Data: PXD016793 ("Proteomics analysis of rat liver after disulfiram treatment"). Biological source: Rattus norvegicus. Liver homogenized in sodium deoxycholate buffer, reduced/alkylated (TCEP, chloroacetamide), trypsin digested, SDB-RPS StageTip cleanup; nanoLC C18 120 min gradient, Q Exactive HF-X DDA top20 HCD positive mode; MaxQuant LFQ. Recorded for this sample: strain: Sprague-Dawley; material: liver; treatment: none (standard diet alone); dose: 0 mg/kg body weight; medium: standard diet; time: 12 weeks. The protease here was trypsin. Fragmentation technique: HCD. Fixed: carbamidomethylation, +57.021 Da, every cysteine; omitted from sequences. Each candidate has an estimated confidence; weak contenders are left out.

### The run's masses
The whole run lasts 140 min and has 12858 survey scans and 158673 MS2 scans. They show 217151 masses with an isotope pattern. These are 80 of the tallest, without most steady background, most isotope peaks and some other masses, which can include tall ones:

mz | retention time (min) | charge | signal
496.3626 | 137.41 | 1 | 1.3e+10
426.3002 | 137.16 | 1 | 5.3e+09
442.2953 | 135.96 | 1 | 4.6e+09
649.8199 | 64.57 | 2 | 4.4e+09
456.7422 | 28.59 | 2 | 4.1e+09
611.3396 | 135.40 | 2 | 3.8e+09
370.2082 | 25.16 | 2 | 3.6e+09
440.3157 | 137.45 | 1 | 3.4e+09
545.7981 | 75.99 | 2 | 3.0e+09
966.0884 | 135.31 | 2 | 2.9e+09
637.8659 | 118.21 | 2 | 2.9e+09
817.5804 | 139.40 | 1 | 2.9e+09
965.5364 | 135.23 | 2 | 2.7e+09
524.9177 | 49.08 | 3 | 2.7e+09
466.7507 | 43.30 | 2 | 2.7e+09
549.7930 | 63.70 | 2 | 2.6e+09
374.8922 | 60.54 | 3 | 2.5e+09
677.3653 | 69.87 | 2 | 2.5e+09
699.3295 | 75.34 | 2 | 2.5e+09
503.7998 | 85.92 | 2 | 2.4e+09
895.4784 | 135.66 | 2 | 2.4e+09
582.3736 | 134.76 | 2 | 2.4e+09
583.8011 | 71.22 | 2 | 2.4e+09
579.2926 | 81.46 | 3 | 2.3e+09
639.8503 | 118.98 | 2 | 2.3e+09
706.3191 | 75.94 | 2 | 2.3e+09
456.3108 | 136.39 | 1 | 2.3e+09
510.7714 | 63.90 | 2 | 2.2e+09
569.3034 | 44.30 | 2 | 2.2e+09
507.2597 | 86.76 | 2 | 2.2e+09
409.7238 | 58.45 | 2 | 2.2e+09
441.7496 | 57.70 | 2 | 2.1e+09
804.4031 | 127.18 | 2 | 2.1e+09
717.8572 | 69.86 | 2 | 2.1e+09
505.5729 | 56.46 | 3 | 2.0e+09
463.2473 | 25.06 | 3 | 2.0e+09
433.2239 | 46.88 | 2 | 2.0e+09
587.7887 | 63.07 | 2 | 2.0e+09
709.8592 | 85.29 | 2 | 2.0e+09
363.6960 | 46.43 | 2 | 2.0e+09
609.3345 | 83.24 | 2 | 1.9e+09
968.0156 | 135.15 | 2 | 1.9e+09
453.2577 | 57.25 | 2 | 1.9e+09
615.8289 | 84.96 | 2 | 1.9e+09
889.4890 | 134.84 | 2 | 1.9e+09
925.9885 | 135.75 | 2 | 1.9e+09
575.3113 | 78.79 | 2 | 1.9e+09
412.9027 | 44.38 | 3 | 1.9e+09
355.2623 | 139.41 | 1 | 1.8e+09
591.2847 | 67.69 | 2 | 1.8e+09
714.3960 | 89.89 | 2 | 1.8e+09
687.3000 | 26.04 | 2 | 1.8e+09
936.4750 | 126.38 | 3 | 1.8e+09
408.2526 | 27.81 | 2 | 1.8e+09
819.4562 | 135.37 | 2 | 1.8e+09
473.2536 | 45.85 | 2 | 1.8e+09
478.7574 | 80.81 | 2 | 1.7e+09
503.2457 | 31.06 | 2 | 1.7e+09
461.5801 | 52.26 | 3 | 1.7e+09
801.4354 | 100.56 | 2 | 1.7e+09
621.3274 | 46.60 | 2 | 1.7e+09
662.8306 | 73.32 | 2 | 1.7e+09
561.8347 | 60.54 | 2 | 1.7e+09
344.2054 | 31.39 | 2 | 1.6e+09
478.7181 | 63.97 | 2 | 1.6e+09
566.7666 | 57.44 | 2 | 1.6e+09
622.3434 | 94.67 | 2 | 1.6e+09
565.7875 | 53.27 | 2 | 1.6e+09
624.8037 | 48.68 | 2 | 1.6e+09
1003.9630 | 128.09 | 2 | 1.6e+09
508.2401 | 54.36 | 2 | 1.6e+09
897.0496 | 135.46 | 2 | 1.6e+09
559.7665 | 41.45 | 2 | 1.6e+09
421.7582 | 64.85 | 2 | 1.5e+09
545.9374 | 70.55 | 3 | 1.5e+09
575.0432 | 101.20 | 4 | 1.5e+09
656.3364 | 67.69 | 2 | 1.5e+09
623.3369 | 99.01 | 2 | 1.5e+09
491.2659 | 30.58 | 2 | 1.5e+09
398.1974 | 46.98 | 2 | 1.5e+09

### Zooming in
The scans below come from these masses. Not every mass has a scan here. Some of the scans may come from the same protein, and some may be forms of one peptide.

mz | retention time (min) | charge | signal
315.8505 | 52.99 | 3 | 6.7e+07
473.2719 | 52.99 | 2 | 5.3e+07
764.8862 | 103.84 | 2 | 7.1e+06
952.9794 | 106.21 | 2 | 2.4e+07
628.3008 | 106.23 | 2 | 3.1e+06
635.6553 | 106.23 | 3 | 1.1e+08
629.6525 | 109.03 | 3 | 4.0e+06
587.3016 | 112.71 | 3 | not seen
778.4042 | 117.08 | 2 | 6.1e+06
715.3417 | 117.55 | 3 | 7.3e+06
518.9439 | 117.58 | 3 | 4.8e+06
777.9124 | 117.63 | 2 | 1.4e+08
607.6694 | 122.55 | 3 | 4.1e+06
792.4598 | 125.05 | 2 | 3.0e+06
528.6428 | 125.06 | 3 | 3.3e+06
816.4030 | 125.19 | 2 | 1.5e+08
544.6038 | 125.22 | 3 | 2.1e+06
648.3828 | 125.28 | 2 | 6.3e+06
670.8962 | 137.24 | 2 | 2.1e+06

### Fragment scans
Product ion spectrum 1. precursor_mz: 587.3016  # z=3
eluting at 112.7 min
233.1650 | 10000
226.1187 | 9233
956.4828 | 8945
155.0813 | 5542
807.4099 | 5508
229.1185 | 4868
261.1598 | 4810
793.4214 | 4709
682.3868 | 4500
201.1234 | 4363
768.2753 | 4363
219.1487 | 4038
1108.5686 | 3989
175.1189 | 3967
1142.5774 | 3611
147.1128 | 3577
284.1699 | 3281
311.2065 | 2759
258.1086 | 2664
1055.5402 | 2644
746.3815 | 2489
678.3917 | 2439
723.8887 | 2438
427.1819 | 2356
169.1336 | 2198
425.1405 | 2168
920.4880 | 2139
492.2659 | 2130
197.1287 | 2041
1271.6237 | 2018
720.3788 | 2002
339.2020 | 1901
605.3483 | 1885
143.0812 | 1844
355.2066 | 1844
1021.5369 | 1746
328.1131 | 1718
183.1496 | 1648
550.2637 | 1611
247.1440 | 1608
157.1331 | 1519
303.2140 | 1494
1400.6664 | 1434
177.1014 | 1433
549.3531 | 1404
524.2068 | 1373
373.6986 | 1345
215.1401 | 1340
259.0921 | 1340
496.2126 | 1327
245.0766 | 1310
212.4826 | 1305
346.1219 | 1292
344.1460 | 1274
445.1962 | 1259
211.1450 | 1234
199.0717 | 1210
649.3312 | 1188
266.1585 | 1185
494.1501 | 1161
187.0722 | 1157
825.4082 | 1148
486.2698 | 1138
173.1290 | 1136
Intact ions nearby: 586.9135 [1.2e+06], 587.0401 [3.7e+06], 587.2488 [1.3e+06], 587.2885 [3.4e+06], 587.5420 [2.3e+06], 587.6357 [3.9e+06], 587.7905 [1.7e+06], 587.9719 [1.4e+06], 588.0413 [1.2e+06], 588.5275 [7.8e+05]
Explained peaks:
147.1128: y1 +K
303.2140: y2 +R
549.3531: y4 +FV
678.3917: y5 +E
793.4214: y6 +D
956.4828: y7 +Y
1055.5402: y8 +V
1142.5774: y9 +S
1271.6237: y10 +E
1400.6664: y11 +E
261.1598: b2 +IF
233.1650: a2
328.1131: internal EES-18
346.1219: internal EES
445.1962: internal VEES
What it could be:
- IFVEESVYDEFVRK: 0.99
Protein: Aldehyde dehydrogenase 1A1 (Aldh1a1, P51647)

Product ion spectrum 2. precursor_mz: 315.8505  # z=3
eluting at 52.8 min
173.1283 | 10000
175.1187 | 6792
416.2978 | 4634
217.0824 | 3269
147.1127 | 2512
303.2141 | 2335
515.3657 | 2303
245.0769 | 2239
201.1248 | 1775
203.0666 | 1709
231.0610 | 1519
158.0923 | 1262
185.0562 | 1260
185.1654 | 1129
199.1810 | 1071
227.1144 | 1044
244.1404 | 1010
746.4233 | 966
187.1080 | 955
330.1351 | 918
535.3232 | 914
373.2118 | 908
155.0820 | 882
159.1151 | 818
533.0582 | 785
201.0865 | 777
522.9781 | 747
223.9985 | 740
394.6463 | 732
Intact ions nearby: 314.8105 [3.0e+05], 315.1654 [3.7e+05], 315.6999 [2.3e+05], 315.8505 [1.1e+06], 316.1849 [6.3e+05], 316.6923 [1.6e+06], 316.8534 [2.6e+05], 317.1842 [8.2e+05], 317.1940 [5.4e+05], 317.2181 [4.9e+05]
Explained peaks:
175.1187: y1 +R
303.2141: y2 +K
416.2978: y3 +I
515.3657: y4 +V
373.2118: y6^2 +DD
201.1248: b2 +SI
158.0923: y1-17
173.1283: a2
203.0666: internal DD-28
231.0610: internal DD
What it could be:
- SIDDVIKR: 0.99
Protein: Aldehyde dehydrogenase 1A1 (Aldh1a1, P51647)

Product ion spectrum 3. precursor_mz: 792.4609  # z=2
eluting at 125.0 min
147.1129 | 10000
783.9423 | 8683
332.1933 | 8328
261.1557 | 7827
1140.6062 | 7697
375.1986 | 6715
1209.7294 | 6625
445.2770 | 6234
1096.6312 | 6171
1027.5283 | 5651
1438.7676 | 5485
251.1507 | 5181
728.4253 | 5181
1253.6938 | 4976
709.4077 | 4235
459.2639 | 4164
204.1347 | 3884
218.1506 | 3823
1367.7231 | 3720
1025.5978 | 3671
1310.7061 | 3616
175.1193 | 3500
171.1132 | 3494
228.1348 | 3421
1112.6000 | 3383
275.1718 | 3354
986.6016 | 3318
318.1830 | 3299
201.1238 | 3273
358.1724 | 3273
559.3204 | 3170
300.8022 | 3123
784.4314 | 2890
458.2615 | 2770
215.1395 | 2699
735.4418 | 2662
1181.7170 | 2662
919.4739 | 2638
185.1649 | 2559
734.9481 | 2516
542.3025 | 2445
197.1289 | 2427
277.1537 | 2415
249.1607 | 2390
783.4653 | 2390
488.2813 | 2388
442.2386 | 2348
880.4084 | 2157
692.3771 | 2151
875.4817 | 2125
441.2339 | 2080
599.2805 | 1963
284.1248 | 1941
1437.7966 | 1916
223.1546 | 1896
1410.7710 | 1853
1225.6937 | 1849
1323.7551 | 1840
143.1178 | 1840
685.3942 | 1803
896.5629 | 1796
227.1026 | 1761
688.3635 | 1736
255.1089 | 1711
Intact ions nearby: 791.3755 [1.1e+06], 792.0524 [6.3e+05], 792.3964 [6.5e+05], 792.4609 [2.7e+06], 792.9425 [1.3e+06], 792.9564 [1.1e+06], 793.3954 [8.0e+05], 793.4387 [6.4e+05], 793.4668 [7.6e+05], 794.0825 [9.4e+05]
Explained peaks:
147.1129: y1 +K
204.1347: y2 +G
261.1557: y3 +G
375.1986: y4 +N
488.2813: y5 +I
559.3204: y6 +A
688.3635: y7 +E
734.9481: y14^2
783.4653: b7
896.5629: b8 +I
1025.5978: b9 +E
1096.6312: b10 +A
1209.7294: b11 +I
1323.7551: b12 +N
1437.7966: b14 +GG
358.1724: y4-17
542.3025: y6-17
784.4314: y8-17
255.1089: b2-17
1181.7170: a11
783.9423: precursor-17^2
What it could be:
- DRLLLATIEAINGGK: 0.99
Protein: Aldehyde dehydrogenase 1A1 (Aldh1a1, P51647)

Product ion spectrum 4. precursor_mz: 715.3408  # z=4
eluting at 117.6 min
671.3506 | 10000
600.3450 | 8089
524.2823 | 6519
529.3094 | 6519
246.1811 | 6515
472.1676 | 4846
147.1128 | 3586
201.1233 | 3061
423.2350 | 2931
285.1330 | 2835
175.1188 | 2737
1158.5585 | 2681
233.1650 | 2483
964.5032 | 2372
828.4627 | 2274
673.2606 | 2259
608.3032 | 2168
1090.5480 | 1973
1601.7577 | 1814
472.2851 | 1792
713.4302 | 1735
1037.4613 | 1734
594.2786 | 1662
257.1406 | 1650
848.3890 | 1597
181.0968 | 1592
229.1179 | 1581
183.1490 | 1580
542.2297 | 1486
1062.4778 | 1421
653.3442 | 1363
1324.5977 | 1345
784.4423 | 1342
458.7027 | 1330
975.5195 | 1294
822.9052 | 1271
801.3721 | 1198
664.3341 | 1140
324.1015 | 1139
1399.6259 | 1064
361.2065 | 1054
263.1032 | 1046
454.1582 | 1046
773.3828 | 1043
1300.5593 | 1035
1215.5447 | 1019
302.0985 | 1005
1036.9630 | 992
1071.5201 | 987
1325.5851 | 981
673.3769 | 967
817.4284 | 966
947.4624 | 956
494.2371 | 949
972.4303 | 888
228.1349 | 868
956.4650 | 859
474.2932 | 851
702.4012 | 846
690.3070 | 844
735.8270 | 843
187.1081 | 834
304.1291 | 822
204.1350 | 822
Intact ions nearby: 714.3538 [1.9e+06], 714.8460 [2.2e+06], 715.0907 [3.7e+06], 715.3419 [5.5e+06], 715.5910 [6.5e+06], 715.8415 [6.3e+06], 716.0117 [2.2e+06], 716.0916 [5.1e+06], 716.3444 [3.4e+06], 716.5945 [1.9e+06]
Explained peaks:
175.1188: y1 +R
423.2350: y3 +FT
524.2823: y4 +T
671.3506: y5 +F
784.4423: y6 +I
1071.5201: y9 +DGD
1158.5585: y10 +S
324.1015: b2 +YC
1601.7577: b14
801.3721: b14^2
1036.9630: b19^2
653.3442: y5-18
735.8270: b13-18^2
472.1676: internal PSDGD
1037.4613: b19^2 isotope
What it could be:
- YCAGWADKIHGQTIPSDGDIFTFTR at M+2: 0.90
Protein: Aldehyde dehydrogenase 1A1 (Aldh1a1, P51647)

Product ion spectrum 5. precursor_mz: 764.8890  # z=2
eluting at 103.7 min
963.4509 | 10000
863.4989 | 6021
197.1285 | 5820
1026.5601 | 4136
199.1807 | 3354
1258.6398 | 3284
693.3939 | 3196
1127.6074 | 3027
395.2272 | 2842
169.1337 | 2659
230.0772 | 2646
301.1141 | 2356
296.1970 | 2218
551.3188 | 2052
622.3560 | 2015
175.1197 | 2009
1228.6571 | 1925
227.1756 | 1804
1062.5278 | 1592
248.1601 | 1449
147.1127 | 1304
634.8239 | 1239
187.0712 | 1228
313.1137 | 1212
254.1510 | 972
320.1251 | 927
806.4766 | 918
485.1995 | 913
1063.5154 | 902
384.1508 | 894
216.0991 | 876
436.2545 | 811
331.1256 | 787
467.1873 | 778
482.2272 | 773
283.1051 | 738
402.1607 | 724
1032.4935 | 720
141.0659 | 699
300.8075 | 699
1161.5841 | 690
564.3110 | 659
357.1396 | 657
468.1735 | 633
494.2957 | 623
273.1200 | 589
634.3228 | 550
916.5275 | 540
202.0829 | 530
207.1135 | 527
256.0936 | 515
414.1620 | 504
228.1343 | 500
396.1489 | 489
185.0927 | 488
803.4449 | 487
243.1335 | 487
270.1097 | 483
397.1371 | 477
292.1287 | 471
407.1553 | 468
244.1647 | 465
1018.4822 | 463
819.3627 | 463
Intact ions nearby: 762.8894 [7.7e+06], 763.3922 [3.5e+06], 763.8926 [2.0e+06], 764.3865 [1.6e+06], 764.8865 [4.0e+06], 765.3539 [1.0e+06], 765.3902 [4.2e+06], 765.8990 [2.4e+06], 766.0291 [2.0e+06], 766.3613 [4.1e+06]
Explained peaks:
147.1127: y1 +K
248.1601: y2 +T
395.2272: y3 +F
494.2957: y4 +V
551.3188: y5 +G
622.3560: y6 +A
693.3939: y7 +A
806.4766: y8 +L
863.4989: y9 +G
1026.5601: y10 +Y
1127.6074: y11 +T
564.3110: y11^2
1228.6571: y12 +T
187.0712: b2 +AN(+0.98)
301.1141: b3 +N
402.1607: b4 +T
283.1051: b3-18
384.1508: b4-18
485.1995: b5-18
273.1200: a3
228.1343: internal AGV
313.1137: internal N(+0.98)NT-18
331.1256: internal N(+0.98)NT
What it could be:
- AN(+0.98)NTTYGLAAGVFTK: 0.98
Protein: Aldehyde dehydrogenase 1A1 (Aldh1a1, P51647)

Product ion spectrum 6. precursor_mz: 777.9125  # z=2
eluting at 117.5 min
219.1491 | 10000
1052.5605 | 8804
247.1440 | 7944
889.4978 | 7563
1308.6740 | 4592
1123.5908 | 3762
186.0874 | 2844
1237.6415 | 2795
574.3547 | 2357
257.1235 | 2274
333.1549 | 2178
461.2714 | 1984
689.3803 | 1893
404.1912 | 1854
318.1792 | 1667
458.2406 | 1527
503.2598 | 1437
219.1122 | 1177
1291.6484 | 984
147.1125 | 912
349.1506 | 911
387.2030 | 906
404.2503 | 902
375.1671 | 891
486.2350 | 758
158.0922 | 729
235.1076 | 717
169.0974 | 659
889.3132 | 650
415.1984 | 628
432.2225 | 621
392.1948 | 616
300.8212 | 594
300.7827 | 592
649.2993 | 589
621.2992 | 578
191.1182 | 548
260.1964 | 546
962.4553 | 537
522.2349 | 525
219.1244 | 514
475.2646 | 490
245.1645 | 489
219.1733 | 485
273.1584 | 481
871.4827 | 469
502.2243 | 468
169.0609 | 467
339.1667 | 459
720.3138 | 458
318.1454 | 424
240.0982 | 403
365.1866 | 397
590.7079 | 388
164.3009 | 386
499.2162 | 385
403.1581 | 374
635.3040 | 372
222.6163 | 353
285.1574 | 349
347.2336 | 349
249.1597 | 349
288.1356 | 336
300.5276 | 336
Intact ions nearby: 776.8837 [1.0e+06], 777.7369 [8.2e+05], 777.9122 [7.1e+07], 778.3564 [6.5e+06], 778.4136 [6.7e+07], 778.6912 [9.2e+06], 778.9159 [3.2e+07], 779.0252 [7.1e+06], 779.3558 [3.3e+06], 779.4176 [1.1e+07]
Explained peaks:
147.1125: y1 +K
260.1964: y2 +I
404.2503: y4 +GS
461.2714: y5 +G
574.3547: y6 +L
689.3803: y7 +D
889.4978: y9 +LS
1052.5605: y10 +Y
1123.5908: y11 +A
1237.6415: y12 +N
1308.6740: y13 +A
247.1440: b2 +VF
318.1792: b3 +A
432.2225: b4 +N
503.2598: b5 +A
871.4827: y9-18
1291.6484: y13-17
415.1984: b4-17
486.2350: b5-17
649.2993: b6-17
219.1491: a2
475.2646: a5
158.0922: internal AN-28
186.0874: internal AN
191.1182: internal FA-28
219.1122: internal FA
235.1076: internal AY
257.1235: internal ANA
333.1549: internal FAN
349.1506: internal NAY
404.1912: internal FANA
What it could be:
- VFANAYLSDLGGSIK: 0.99
Protein: Aldehyde dehydrogenase 1A1 (Aldh1a1, P51647)

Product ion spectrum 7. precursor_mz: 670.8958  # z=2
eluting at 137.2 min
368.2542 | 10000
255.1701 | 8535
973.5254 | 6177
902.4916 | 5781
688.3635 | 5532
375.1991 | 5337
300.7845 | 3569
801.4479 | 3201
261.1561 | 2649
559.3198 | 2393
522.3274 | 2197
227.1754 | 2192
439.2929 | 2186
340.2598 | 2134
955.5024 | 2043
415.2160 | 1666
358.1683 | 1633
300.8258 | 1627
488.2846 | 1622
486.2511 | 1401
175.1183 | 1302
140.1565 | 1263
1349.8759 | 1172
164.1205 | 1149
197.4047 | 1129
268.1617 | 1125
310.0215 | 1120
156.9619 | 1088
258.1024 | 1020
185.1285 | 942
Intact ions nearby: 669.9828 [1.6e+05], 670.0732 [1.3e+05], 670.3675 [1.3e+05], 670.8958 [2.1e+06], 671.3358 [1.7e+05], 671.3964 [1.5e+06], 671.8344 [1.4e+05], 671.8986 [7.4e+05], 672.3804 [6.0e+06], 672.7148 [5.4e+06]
Compared with scan 3, this peptide measures about 243.13 Da lighter. Recurring here: scan 3's y3, y4, y5, y6 and y7.
Explained peaks:
261.1561: y3 +GGK
375.1991: y4 +N
488.2846: y5 +I
559.3198: y6 +A
688.3635: y7 +E
801.4479: y8 +I
902.4916: y9 +T
973.5254: y10 +A
255.1701: b2 +(+27.99)-LL
368.2542: b3 +L
439.2929: b4 +A
358.1683: y4-17
522.3274: b5-18
227.1754: a2
340.2598: a3
185.1285: internal LA
415.2160: internal ATIE
What it could be:
- (+27.99)-LLLATIEAINGGK: 0.90
Protein: Aldehyde dehydrogenase 1A1 (Aldh1a1, P51647)

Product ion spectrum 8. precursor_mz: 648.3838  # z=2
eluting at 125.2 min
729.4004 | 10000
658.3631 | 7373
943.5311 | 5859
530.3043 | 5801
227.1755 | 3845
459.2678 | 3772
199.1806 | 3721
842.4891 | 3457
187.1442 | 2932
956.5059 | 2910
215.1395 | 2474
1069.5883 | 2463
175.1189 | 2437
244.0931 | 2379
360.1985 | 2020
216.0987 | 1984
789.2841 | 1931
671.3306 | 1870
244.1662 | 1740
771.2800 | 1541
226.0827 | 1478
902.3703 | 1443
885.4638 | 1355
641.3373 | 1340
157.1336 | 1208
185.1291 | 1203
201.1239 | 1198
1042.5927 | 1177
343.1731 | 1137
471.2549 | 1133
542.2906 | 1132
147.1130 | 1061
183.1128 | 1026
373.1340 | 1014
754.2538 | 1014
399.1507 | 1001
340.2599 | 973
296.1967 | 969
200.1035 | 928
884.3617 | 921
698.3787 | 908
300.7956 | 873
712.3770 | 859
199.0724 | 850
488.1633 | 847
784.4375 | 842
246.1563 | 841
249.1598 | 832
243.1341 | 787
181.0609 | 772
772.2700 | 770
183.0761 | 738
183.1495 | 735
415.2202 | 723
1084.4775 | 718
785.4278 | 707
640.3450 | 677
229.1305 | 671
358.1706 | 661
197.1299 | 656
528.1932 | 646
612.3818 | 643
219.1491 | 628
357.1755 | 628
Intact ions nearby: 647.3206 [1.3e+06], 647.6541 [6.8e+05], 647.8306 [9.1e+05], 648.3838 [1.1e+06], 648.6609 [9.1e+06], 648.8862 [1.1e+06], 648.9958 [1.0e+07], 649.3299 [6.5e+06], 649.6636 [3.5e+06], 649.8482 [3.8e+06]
Explained peaks:
147.1130: y1 +K
358.1706: y4 +N(-17.03)GG
471.2549: y5 +I
542.2906: y6 +A
671.3306: y7 +E
885.4638: y9 +TI
956.5059: y10 +A
1069.5883: y11 +L
227.1755: b2 +LL
340.2599: b3 +L
199.1806: a2
What it could be:
- LLLATIEAIN(-17.03)GGK: 0.70
Protein: Aldehyde dehydrogenase 1A1 (Aldh1a1, P51647), if the peptide is right

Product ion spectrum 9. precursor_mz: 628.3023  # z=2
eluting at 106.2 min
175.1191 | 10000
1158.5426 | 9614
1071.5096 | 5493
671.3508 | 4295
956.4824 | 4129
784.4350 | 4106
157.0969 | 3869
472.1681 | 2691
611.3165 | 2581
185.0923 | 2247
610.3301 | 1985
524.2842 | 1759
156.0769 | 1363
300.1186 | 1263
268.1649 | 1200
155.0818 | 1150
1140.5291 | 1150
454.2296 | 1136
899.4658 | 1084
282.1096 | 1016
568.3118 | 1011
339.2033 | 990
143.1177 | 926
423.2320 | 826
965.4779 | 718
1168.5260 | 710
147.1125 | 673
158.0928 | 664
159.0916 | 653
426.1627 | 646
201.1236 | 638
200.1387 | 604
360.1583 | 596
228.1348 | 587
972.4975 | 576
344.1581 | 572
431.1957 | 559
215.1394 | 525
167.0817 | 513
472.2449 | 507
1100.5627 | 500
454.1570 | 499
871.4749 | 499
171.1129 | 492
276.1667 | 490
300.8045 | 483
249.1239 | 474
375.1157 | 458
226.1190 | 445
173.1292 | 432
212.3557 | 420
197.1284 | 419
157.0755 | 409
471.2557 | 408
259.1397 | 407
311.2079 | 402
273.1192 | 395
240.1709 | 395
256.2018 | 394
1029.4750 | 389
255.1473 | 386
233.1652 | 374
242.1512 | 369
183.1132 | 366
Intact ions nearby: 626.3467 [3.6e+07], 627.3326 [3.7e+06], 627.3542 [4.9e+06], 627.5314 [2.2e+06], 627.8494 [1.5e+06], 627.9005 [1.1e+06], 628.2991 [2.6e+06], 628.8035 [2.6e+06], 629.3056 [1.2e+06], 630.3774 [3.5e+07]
Explained peaks:
175.1191: y1 +R
276.1667: y2 +T
423.2320: y3 +F
524.2842: y4 +T
671.3508: y5 +F
784.4350: y6 +I
899.4658: y7 +D
956.4824: y8 +G
1071.5096: y9 +D
1158.5426: y10 +S
185.0923: b2 +PS
300.1186: b3 +D
472.1681: b5 +GD
158.0928: y1-17
259.1397: y2-17
1140.5291: y10-18
167.0817: b2-18
282.1096: b3-18
454.1570: b5-18
157.0969: a2
249.1239: internal FT
375.1157: internal SDGD
What it could be:
- PSDGDIFTFTR: 0.99
Protein: Aldehyde dehydrogenase 1A1 (Aldh1a1, P51647)

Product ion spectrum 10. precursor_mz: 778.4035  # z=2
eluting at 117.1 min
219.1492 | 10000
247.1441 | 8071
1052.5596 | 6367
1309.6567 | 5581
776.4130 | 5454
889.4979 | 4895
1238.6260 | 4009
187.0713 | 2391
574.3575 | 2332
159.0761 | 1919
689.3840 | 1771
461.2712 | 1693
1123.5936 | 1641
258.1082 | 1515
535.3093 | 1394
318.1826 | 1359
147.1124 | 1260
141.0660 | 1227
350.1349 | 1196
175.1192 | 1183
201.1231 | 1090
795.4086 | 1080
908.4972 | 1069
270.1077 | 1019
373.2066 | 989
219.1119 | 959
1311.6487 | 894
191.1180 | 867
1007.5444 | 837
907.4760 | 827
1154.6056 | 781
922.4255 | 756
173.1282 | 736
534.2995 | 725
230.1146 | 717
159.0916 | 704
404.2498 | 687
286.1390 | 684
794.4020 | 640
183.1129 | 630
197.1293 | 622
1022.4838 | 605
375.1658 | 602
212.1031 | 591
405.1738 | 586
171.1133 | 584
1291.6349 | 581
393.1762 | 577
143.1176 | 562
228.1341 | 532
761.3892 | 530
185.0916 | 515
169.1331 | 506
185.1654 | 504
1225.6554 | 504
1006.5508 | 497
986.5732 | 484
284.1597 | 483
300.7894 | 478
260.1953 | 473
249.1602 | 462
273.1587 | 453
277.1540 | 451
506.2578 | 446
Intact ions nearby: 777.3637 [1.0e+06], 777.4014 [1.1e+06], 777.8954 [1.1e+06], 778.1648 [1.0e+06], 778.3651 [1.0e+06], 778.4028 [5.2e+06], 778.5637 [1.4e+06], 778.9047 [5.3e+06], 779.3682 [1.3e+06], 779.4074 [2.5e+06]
Compared with scan 6, this peptide measures about 0.98 Da heavier. Shared peaks include scan 6's y2, y4, y5, y6, y7, y9, y10 and y11. Shifted by that mass: that scan's y12 to 1238.6260, y13 to 1309.6567.
Explained peaks:
147.1124: y1 +K
260.1953: y2 +I
404.2498: y4 +GS
461.2712: y5 +G
574.3575: y6 +L
689.3840: y7 +D
776.4130: y8 +S
889.4979: y9 +L
1052.5596: y10 +Y
1123.5936: y11 +A
1238.6260: y12 +N(+0.98)
1309.6567: y13 +A
247.1441: b2 +VF
318.1826: b3 +A
219.1492: a2
143.1176: internal LG-28
159.0761: internal AN(+0.98)-28
171.1133: internal LG
173.1282: internal LS-28
183.1129: internal LS-18
187.0713: internal AN(+0.98)
191.1180: internal FA-28
201.1231: internal LS
219.1119: internal FA
228.1341: internal LGG
249.1602: internal YL-28
258.1082: internal AN(+0.98)A
277.1540: internal YL
286.1390: internal DLG
350.1349: internal N(+0.98)AY
405.1738: internal FAN(+0.98)A
What it could be:
- VFAN(+0.98)AYLSDLGGSIK: 0.99
Protein: Aldehyde dehydrogenase 1A1 (Aldh1a1, P51647)

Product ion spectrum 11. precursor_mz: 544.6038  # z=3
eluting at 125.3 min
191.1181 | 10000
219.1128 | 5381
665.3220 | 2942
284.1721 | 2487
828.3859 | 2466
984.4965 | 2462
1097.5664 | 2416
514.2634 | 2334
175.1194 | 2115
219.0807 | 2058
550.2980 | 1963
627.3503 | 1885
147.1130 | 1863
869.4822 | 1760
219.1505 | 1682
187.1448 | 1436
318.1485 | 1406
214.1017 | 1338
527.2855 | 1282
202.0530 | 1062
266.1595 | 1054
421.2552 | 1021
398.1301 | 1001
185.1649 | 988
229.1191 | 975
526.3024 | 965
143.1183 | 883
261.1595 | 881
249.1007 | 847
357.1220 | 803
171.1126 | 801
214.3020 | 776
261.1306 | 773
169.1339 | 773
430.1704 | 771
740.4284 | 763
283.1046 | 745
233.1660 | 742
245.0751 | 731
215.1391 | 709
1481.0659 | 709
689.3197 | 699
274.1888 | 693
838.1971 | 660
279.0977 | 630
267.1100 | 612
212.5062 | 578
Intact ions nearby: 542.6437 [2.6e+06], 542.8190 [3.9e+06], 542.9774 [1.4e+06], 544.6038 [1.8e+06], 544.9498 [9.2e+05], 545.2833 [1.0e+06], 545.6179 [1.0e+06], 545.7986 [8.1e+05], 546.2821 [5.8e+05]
Compared with scan 1, this peptide measures about 128.09 Da lighter. Shared peaks include scan 1's b2. Moved by the same mass: that scan's y2 to 175.1194 (y1 here), y4 to 421.2552 (y3 here), y5 to 550.2980 (y4 here), y6 to 665.3220 (y5 here), y7 to 828.3859 (y6 here).
Explained peaks:
175.1194: y1 +R
274.1888: y2 +V
421.2552: y3 +F
550.2980: y4 +E
665.3220: y5 +D
828.3859: y6 +Y
261.1595: b2 +IF
233.1660: a2
What it could be:
- IFVEESVYDEFVR: 0.99
Protein: Aldehyde dehydrogenase 1A1 (Aldh1a1, P51647)

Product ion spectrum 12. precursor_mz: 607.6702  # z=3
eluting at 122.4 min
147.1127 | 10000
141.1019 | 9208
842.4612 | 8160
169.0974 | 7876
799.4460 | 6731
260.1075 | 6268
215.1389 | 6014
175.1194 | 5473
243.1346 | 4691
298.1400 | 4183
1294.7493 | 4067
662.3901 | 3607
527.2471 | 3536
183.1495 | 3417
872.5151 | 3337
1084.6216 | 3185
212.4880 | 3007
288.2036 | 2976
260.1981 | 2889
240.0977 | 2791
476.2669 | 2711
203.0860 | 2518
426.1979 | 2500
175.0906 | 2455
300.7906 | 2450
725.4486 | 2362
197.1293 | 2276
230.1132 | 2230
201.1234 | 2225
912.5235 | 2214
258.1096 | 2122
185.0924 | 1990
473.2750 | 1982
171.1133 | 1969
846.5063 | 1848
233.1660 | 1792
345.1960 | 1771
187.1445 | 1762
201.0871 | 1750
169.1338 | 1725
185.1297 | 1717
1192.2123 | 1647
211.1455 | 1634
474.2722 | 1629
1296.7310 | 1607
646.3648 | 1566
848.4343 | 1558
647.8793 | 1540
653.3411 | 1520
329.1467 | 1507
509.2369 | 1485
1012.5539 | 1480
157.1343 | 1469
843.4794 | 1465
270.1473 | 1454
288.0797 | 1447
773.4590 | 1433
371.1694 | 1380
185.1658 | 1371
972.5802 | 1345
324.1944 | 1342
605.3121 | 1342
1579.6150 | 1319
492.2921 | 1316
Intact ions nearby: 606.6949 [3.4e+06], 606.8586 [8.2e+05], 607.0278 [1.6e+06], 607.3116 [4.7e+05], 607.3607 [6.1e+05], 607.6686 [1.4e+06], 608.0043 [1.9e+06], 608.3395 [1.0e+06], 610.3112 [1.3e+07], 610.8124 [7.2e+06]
Explained peaks:
147.1127: y1 +K
260.1981: y2 +I
187.1445: y3^2 +L
662.3901: y6 +MAS
799.4460: y7 +H
912.5235: y8 +L
492.2921: y9^2 +A
1084.6216: y10 +T
1294.7493: y12 +PL
647.8793: y12^2
169.0974: b2 +PA
298.1400: b3 +E
426.1979: b4 +Q
527.2471: b5 +T
509.2369: b5-18
141.1019: a2
270.1473: a3
329.1467: internal AEQ
What it could be:
- PAEQTPLTALHMASLIK: 0.99
Protein: Aldehyde dehydrogenase 1A1 (Aldh1a1, P51647)

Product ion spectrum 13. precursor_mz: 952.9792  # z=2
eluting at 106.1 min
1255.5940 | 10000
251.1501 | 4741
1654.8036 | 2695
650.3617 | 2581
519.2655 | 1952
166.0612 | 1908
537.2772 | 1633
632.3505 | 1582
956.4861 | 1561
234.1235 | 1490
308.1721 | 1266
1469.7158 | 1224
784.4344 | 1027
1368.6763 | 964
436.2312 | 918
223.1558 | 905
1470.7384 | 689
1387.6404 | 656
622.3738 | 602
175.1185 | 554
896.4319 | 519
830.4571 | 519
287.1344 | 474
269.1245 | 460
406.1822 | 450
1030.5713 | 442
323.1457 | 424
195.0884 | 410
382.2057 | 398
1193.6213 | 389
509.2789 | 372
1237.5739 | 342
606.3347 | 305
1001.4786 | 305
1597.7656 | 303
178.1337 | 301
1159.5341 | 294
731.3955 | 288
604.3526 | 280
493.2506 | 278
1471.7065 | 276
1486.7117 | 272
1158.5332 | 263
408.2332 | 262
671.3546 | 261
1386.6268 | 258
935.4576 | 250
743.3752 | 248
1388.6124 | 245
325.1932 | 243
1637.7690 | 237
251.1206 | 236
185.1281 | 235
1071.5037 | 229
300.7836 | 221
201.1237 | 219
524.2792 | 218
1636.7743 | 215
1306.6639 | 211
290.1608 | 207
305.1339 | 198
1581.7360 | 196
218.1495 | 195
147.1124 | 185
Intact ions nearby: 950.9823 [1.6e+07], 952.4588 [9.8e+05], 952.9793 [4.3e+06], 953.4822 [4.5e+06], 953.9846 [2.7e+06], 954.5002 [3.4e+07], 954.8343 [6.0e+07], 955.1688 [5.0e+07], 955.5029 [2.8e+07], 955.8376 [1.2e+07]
Relative to scan 9, the neutral mass is about 649.35 Da heavier. The two peak together, so the shorter may have broken off the longer in the ion source. The peaks in common include scan 9's y1, y4, y5, y6, y8, y9 and y10.
Explained peaks:
175.1185: y1 +R
524.2792: y4 +TFT
671.3546: y5 +F
784.4344: y6 +I
956.4861: y8 +GD
1071.5037: y9 +D
1158.5332: y10 +S
1255.5940: y11 +P
1368.6763: y12 +I
1469.7158: y13 +T
1597.7656: y14 +Q
1654.8036: y15 +G
896.4319: y16^2 +H
251.1501: b2 +IH
308.1721: b3 +G
436.2312: b4 +Q
537.2772: b5 +T
650.3617: b6 +I
1237.5739: y11-18
1636.7743: y15-18
1637.7690: y15-17
290.1608: b3-18
519.2655: b5-18
632.3505: b6-18
223.1558: a2
408.2332: a4
509.2789: a5
195.0884: internal HG
269.1245: internal GQT-18
287.1344: internal GQT
323.1457: internal HGQ
1159.5341: y10 isotope
What it could be:
- IHGQTIPSDGDIFTFTR: 0.99
Protein: Aldehyde dehydrogenase 1A1 (Aldh1a1, P51647)

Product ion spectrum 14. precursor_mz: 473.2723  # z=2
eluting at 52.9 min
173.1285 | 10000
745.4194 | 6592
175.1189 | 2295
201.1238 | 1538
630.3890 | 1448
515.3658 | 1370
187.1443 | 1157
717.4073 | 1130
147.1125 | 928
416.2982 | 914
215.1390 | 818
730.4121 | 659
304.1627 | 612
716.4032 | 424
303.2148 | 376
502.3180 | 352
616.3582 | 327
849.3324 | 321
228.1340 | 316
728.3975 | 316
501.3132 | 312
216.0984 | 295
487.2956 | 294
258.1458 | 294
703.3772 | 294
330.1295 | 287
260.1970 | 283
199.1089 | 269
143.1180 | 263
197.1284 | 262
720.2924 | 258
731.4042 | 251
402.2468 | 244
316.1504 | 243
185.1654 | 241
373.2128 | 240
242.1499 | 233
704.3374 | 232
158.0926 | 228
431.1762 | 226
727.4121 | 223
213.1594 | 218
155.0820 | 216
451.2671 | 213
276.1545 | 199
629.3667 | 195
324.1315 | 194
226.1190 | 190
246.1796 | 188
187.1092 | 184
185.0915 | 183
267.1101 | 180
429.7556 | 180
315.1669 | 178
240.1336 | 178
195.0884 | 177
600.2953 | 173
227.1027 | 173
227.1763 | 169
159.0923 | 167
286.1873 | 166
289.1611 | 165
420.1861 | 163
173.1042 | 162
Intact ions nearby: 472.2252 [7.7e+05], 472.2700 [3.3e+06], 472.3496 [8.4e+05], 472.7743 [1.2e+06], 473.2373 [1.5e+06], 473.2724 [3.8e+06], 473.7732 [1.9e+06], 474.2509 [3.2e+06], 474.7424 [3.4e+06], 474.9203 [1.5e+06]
Same neutral mass as scan 2, at another charge and at about the same time. Shared peaks include that scan's b2, y1, y2, y3, y4 and y6^2.
Explained peaks:
175.1189: y1 +R
303.2148: y2 +K
416.2982: y3 +I
515.3658: y4 +V
630.3890: y5 +D
745.4194: y6 +D
373.2128: y6^2
429.7556: y7^2 +I
201.1238: b2 +SI
316.1504: b3 +D
431.1762: b4 +D
158.0926: y1-17
286.1873: y2-17
727.4121: y6-18
728.3975: y6-17
173.1285: a2
185.1654: internal VI-28
213.1594: internal VI
330.1295: internal DDV
What it could be:
- SIDDVIKR: 0.99
Protein: Aldehyde dehydrogenase 1A1 (Aldh1a1, P51647)

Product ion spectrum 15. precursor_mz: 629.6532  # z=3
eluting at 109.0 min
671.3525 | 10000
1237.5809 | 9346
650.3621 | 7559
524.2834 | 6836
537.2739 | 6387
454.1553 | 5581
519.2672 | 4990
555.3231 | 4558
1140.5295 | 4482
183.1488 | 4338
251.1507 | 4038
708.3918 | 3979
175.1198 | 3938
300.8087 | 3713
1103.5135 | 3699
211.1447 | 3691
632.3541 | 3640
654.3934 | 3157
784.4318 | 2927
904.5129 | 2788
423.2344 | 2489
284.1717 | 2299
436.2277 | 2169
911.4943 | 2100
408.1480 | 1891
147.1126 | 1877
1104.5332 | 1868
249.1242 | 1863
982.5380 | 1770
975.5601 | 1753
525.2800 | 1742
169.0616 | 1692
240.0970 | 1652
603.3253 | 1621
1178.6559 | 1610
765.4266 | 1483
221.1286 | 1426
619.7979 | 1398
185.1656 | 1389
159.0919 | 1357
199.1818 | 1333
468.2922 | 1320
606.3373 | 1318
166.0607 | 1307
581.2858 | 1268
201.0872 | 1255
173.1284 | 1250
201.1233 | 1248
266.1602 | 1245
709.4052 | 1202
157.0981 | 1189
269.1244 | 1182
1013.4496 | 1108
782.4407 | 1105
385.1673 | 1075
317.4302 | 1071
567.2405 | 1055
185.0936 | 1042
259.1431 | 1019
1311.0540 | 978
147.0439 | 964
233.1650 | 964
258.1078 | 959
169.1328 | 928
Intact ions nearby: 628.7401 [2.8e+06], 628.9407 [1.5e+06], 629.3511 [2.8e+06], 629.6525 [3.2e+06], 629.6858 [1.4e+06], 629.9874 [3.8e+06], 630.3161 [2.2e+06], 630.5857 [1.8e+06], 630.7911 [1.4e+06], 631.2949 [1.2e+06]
Explained peaks:
175.1198: y1 +R
423.2344: y3 +FT
524.2834: y4 +T
671.3525: y5 +F
784.4318: y6 +I
1140.5295: y10
1237.5809: y11 +P
251.1507: b2 +IH
436.2277: b4 +GQ
537.2739: b5 +T
650.3621: b6 +I
1103.5135: b11
259.1431: y2-17
519.2672: b5-18
632.3541: b6-18
157.0981: internal PS-28
183.1488: internal IP-28
185.0936: internal PS
211.1447: internal IP
221.1286: internal FT-28
249.1242: internal FT
454.1553: internal PSD(-18.01)GD
567.2405: internal PSD(-18.01)GDI
What it could be:
- IHGQTIPSD(-18.01)GDIFTFTR: 0.40
- IHGQTIPSDGD(-18.01)IFTFTR: 0.40
- IHGQTIPS(-18.01)DGDIFTFTR: 0.10
Same sequence; the site is what is uncertain.
Protein: Aldehyde dehydrogenase 1A1 (Aldh1a1, P51647)

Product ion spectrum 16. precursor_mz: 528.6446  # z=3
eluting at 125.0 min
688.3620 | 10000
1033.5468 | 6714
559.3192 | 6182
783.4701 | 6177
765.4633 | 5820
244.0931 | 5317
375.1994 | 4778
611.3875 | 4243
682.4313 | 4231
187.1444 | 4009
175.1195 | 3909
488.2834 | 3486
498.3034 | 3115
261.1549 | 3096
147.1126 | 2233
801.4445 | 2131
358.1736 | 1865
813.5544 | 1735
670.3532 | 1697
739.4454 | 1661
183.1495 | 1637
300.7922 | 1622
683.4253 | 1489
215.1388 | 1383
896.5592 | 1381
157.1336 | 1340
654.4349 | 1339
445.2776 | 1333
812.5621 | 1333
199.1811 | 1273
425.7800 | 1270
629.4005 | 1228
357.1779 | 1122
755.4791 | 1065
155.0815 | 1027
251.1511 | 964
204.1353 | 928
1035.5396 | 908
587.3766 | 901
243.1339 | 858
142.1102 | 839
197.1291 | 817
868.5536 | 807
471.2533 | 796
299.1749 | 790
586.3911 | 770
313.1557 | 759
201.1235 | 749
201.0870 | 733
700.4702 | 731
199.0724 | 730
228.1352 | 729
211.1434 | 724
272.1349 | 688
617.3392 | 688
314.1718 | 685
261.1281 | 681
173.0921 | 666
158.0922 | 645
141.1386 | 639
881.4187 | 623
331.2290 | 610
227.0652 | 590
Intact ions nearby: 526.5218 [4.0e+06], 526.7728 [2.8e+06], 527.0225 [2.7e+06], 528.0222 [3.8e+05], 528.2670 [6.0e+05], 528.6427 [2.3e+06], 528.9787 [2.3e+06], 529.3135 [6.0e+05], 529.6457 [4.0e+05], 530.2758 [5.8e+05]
Same neutral mass as scan 3, in a different charge state and at about the same time. The peaks in common include that scan's b8, y1, y2, y3, y4, y5, y6 and y7.
Explained peaks:
147.1126: y1 +K
204.1353: y2 +G
261.1549: y3 +G
375.1994: y4 +N
488.2834: y5 +I
559.3192: y6 +A
688.3620: y7 +E
801.4445: y8 +I
272.1349: b2 +DR
498.3034: b4 +LL
611.3875: b5 +L
682.4313: b6 +A
783.4701: b7 +T
896.5592: b8 +I
358.1736: y4-17
471.2533: y5-17
670.3532: y7-18
765.4633: b7-18
755.4791: a7
155.0815: internal AT-18
173.0921: internal AT
187.1444: internal TI-28
197.1291: internal TI-18
201.0870: internal EA
215.1388: internal TI
228.1352: internal IN
243.1339: internal IE
314.1718: internal IEA
What it could be:
- DRLLLATIEAINGGK: 0.99
Protein: Aldehyde dehydrogenase 1A1 (Aldh1a1, P51647)

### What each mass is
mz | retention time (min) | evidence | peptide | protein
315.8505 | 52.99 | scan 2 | SIDDVIKR | Aldh1a1
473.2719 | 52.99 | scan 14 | SIDDVIKR | Aldh1a1
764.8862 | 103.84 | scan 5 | AN(+0.98)NTTYGLAAGVFTK | Aldh1a1
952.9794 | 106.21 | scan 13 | IHGQTIPSDGDIFTFTR | Aldh1a1
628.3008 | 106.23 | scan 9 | PSDGDIFTFTR | Aldh1a1
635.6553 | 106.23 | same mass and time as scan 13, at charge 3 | IHGQTIPSDGDIFTFTR | Aldh1a1
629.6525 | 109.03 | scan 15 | IHGQTIPSD(-18.01)GDIFTFTR (site uncertain) | Aldh1a1
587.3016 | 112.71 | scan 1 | IFVEESVYDEFVRK | Aldh1a1
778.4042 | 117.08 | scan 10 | VFAN(+0.98)AYLSDLGGSIK | Aldh1a1
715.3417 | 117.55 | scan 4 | YCAGWADKIHGQTIPSDGDIFTFTR at M+2 | Aldh1a1
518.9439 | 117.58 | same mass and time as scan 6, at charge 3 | VFANAYLSDLGGSIK | Aldh1a1
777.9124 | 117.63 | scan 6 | VFANAYLSDLGGSIK | Aldh1a1
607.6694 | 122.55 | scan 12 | PAEQTPLTALHMASLIK | Aldh1a1
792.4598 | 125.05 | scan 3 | DRLLLATIEAINGGK | Aldh1a1
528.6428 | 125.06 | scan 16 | DRLLLATIEAINGGK | Aldh1a1
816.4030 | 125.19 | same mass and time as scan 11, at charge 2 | IFVEESVYDEFVR | Aldh1a1
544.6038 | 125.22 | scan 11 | IFVEESVYDEFVR | Aldh1a1
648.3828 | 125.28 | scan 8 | LLLATIEAIN(-17.03)GGK (uncertain) | Aldh1a1, if the peptide is right
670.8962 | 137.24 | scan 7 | (+27.99)-LLLATIEAINGGK | Aldh1a1

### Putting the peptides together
- Scans 1, 2, 3, 4, 5, 6, 7, 9, 10, 11, 12, 13, 14, 15 and 16: 11 peptides of Aldehyde dehydrogenase 1A1 (Aldh1a1, P51647). These scans cover residues 99-128, 132-156, 194-210, 309-322 and 413-435 of its 501 residues. Scan 8 may belong here too.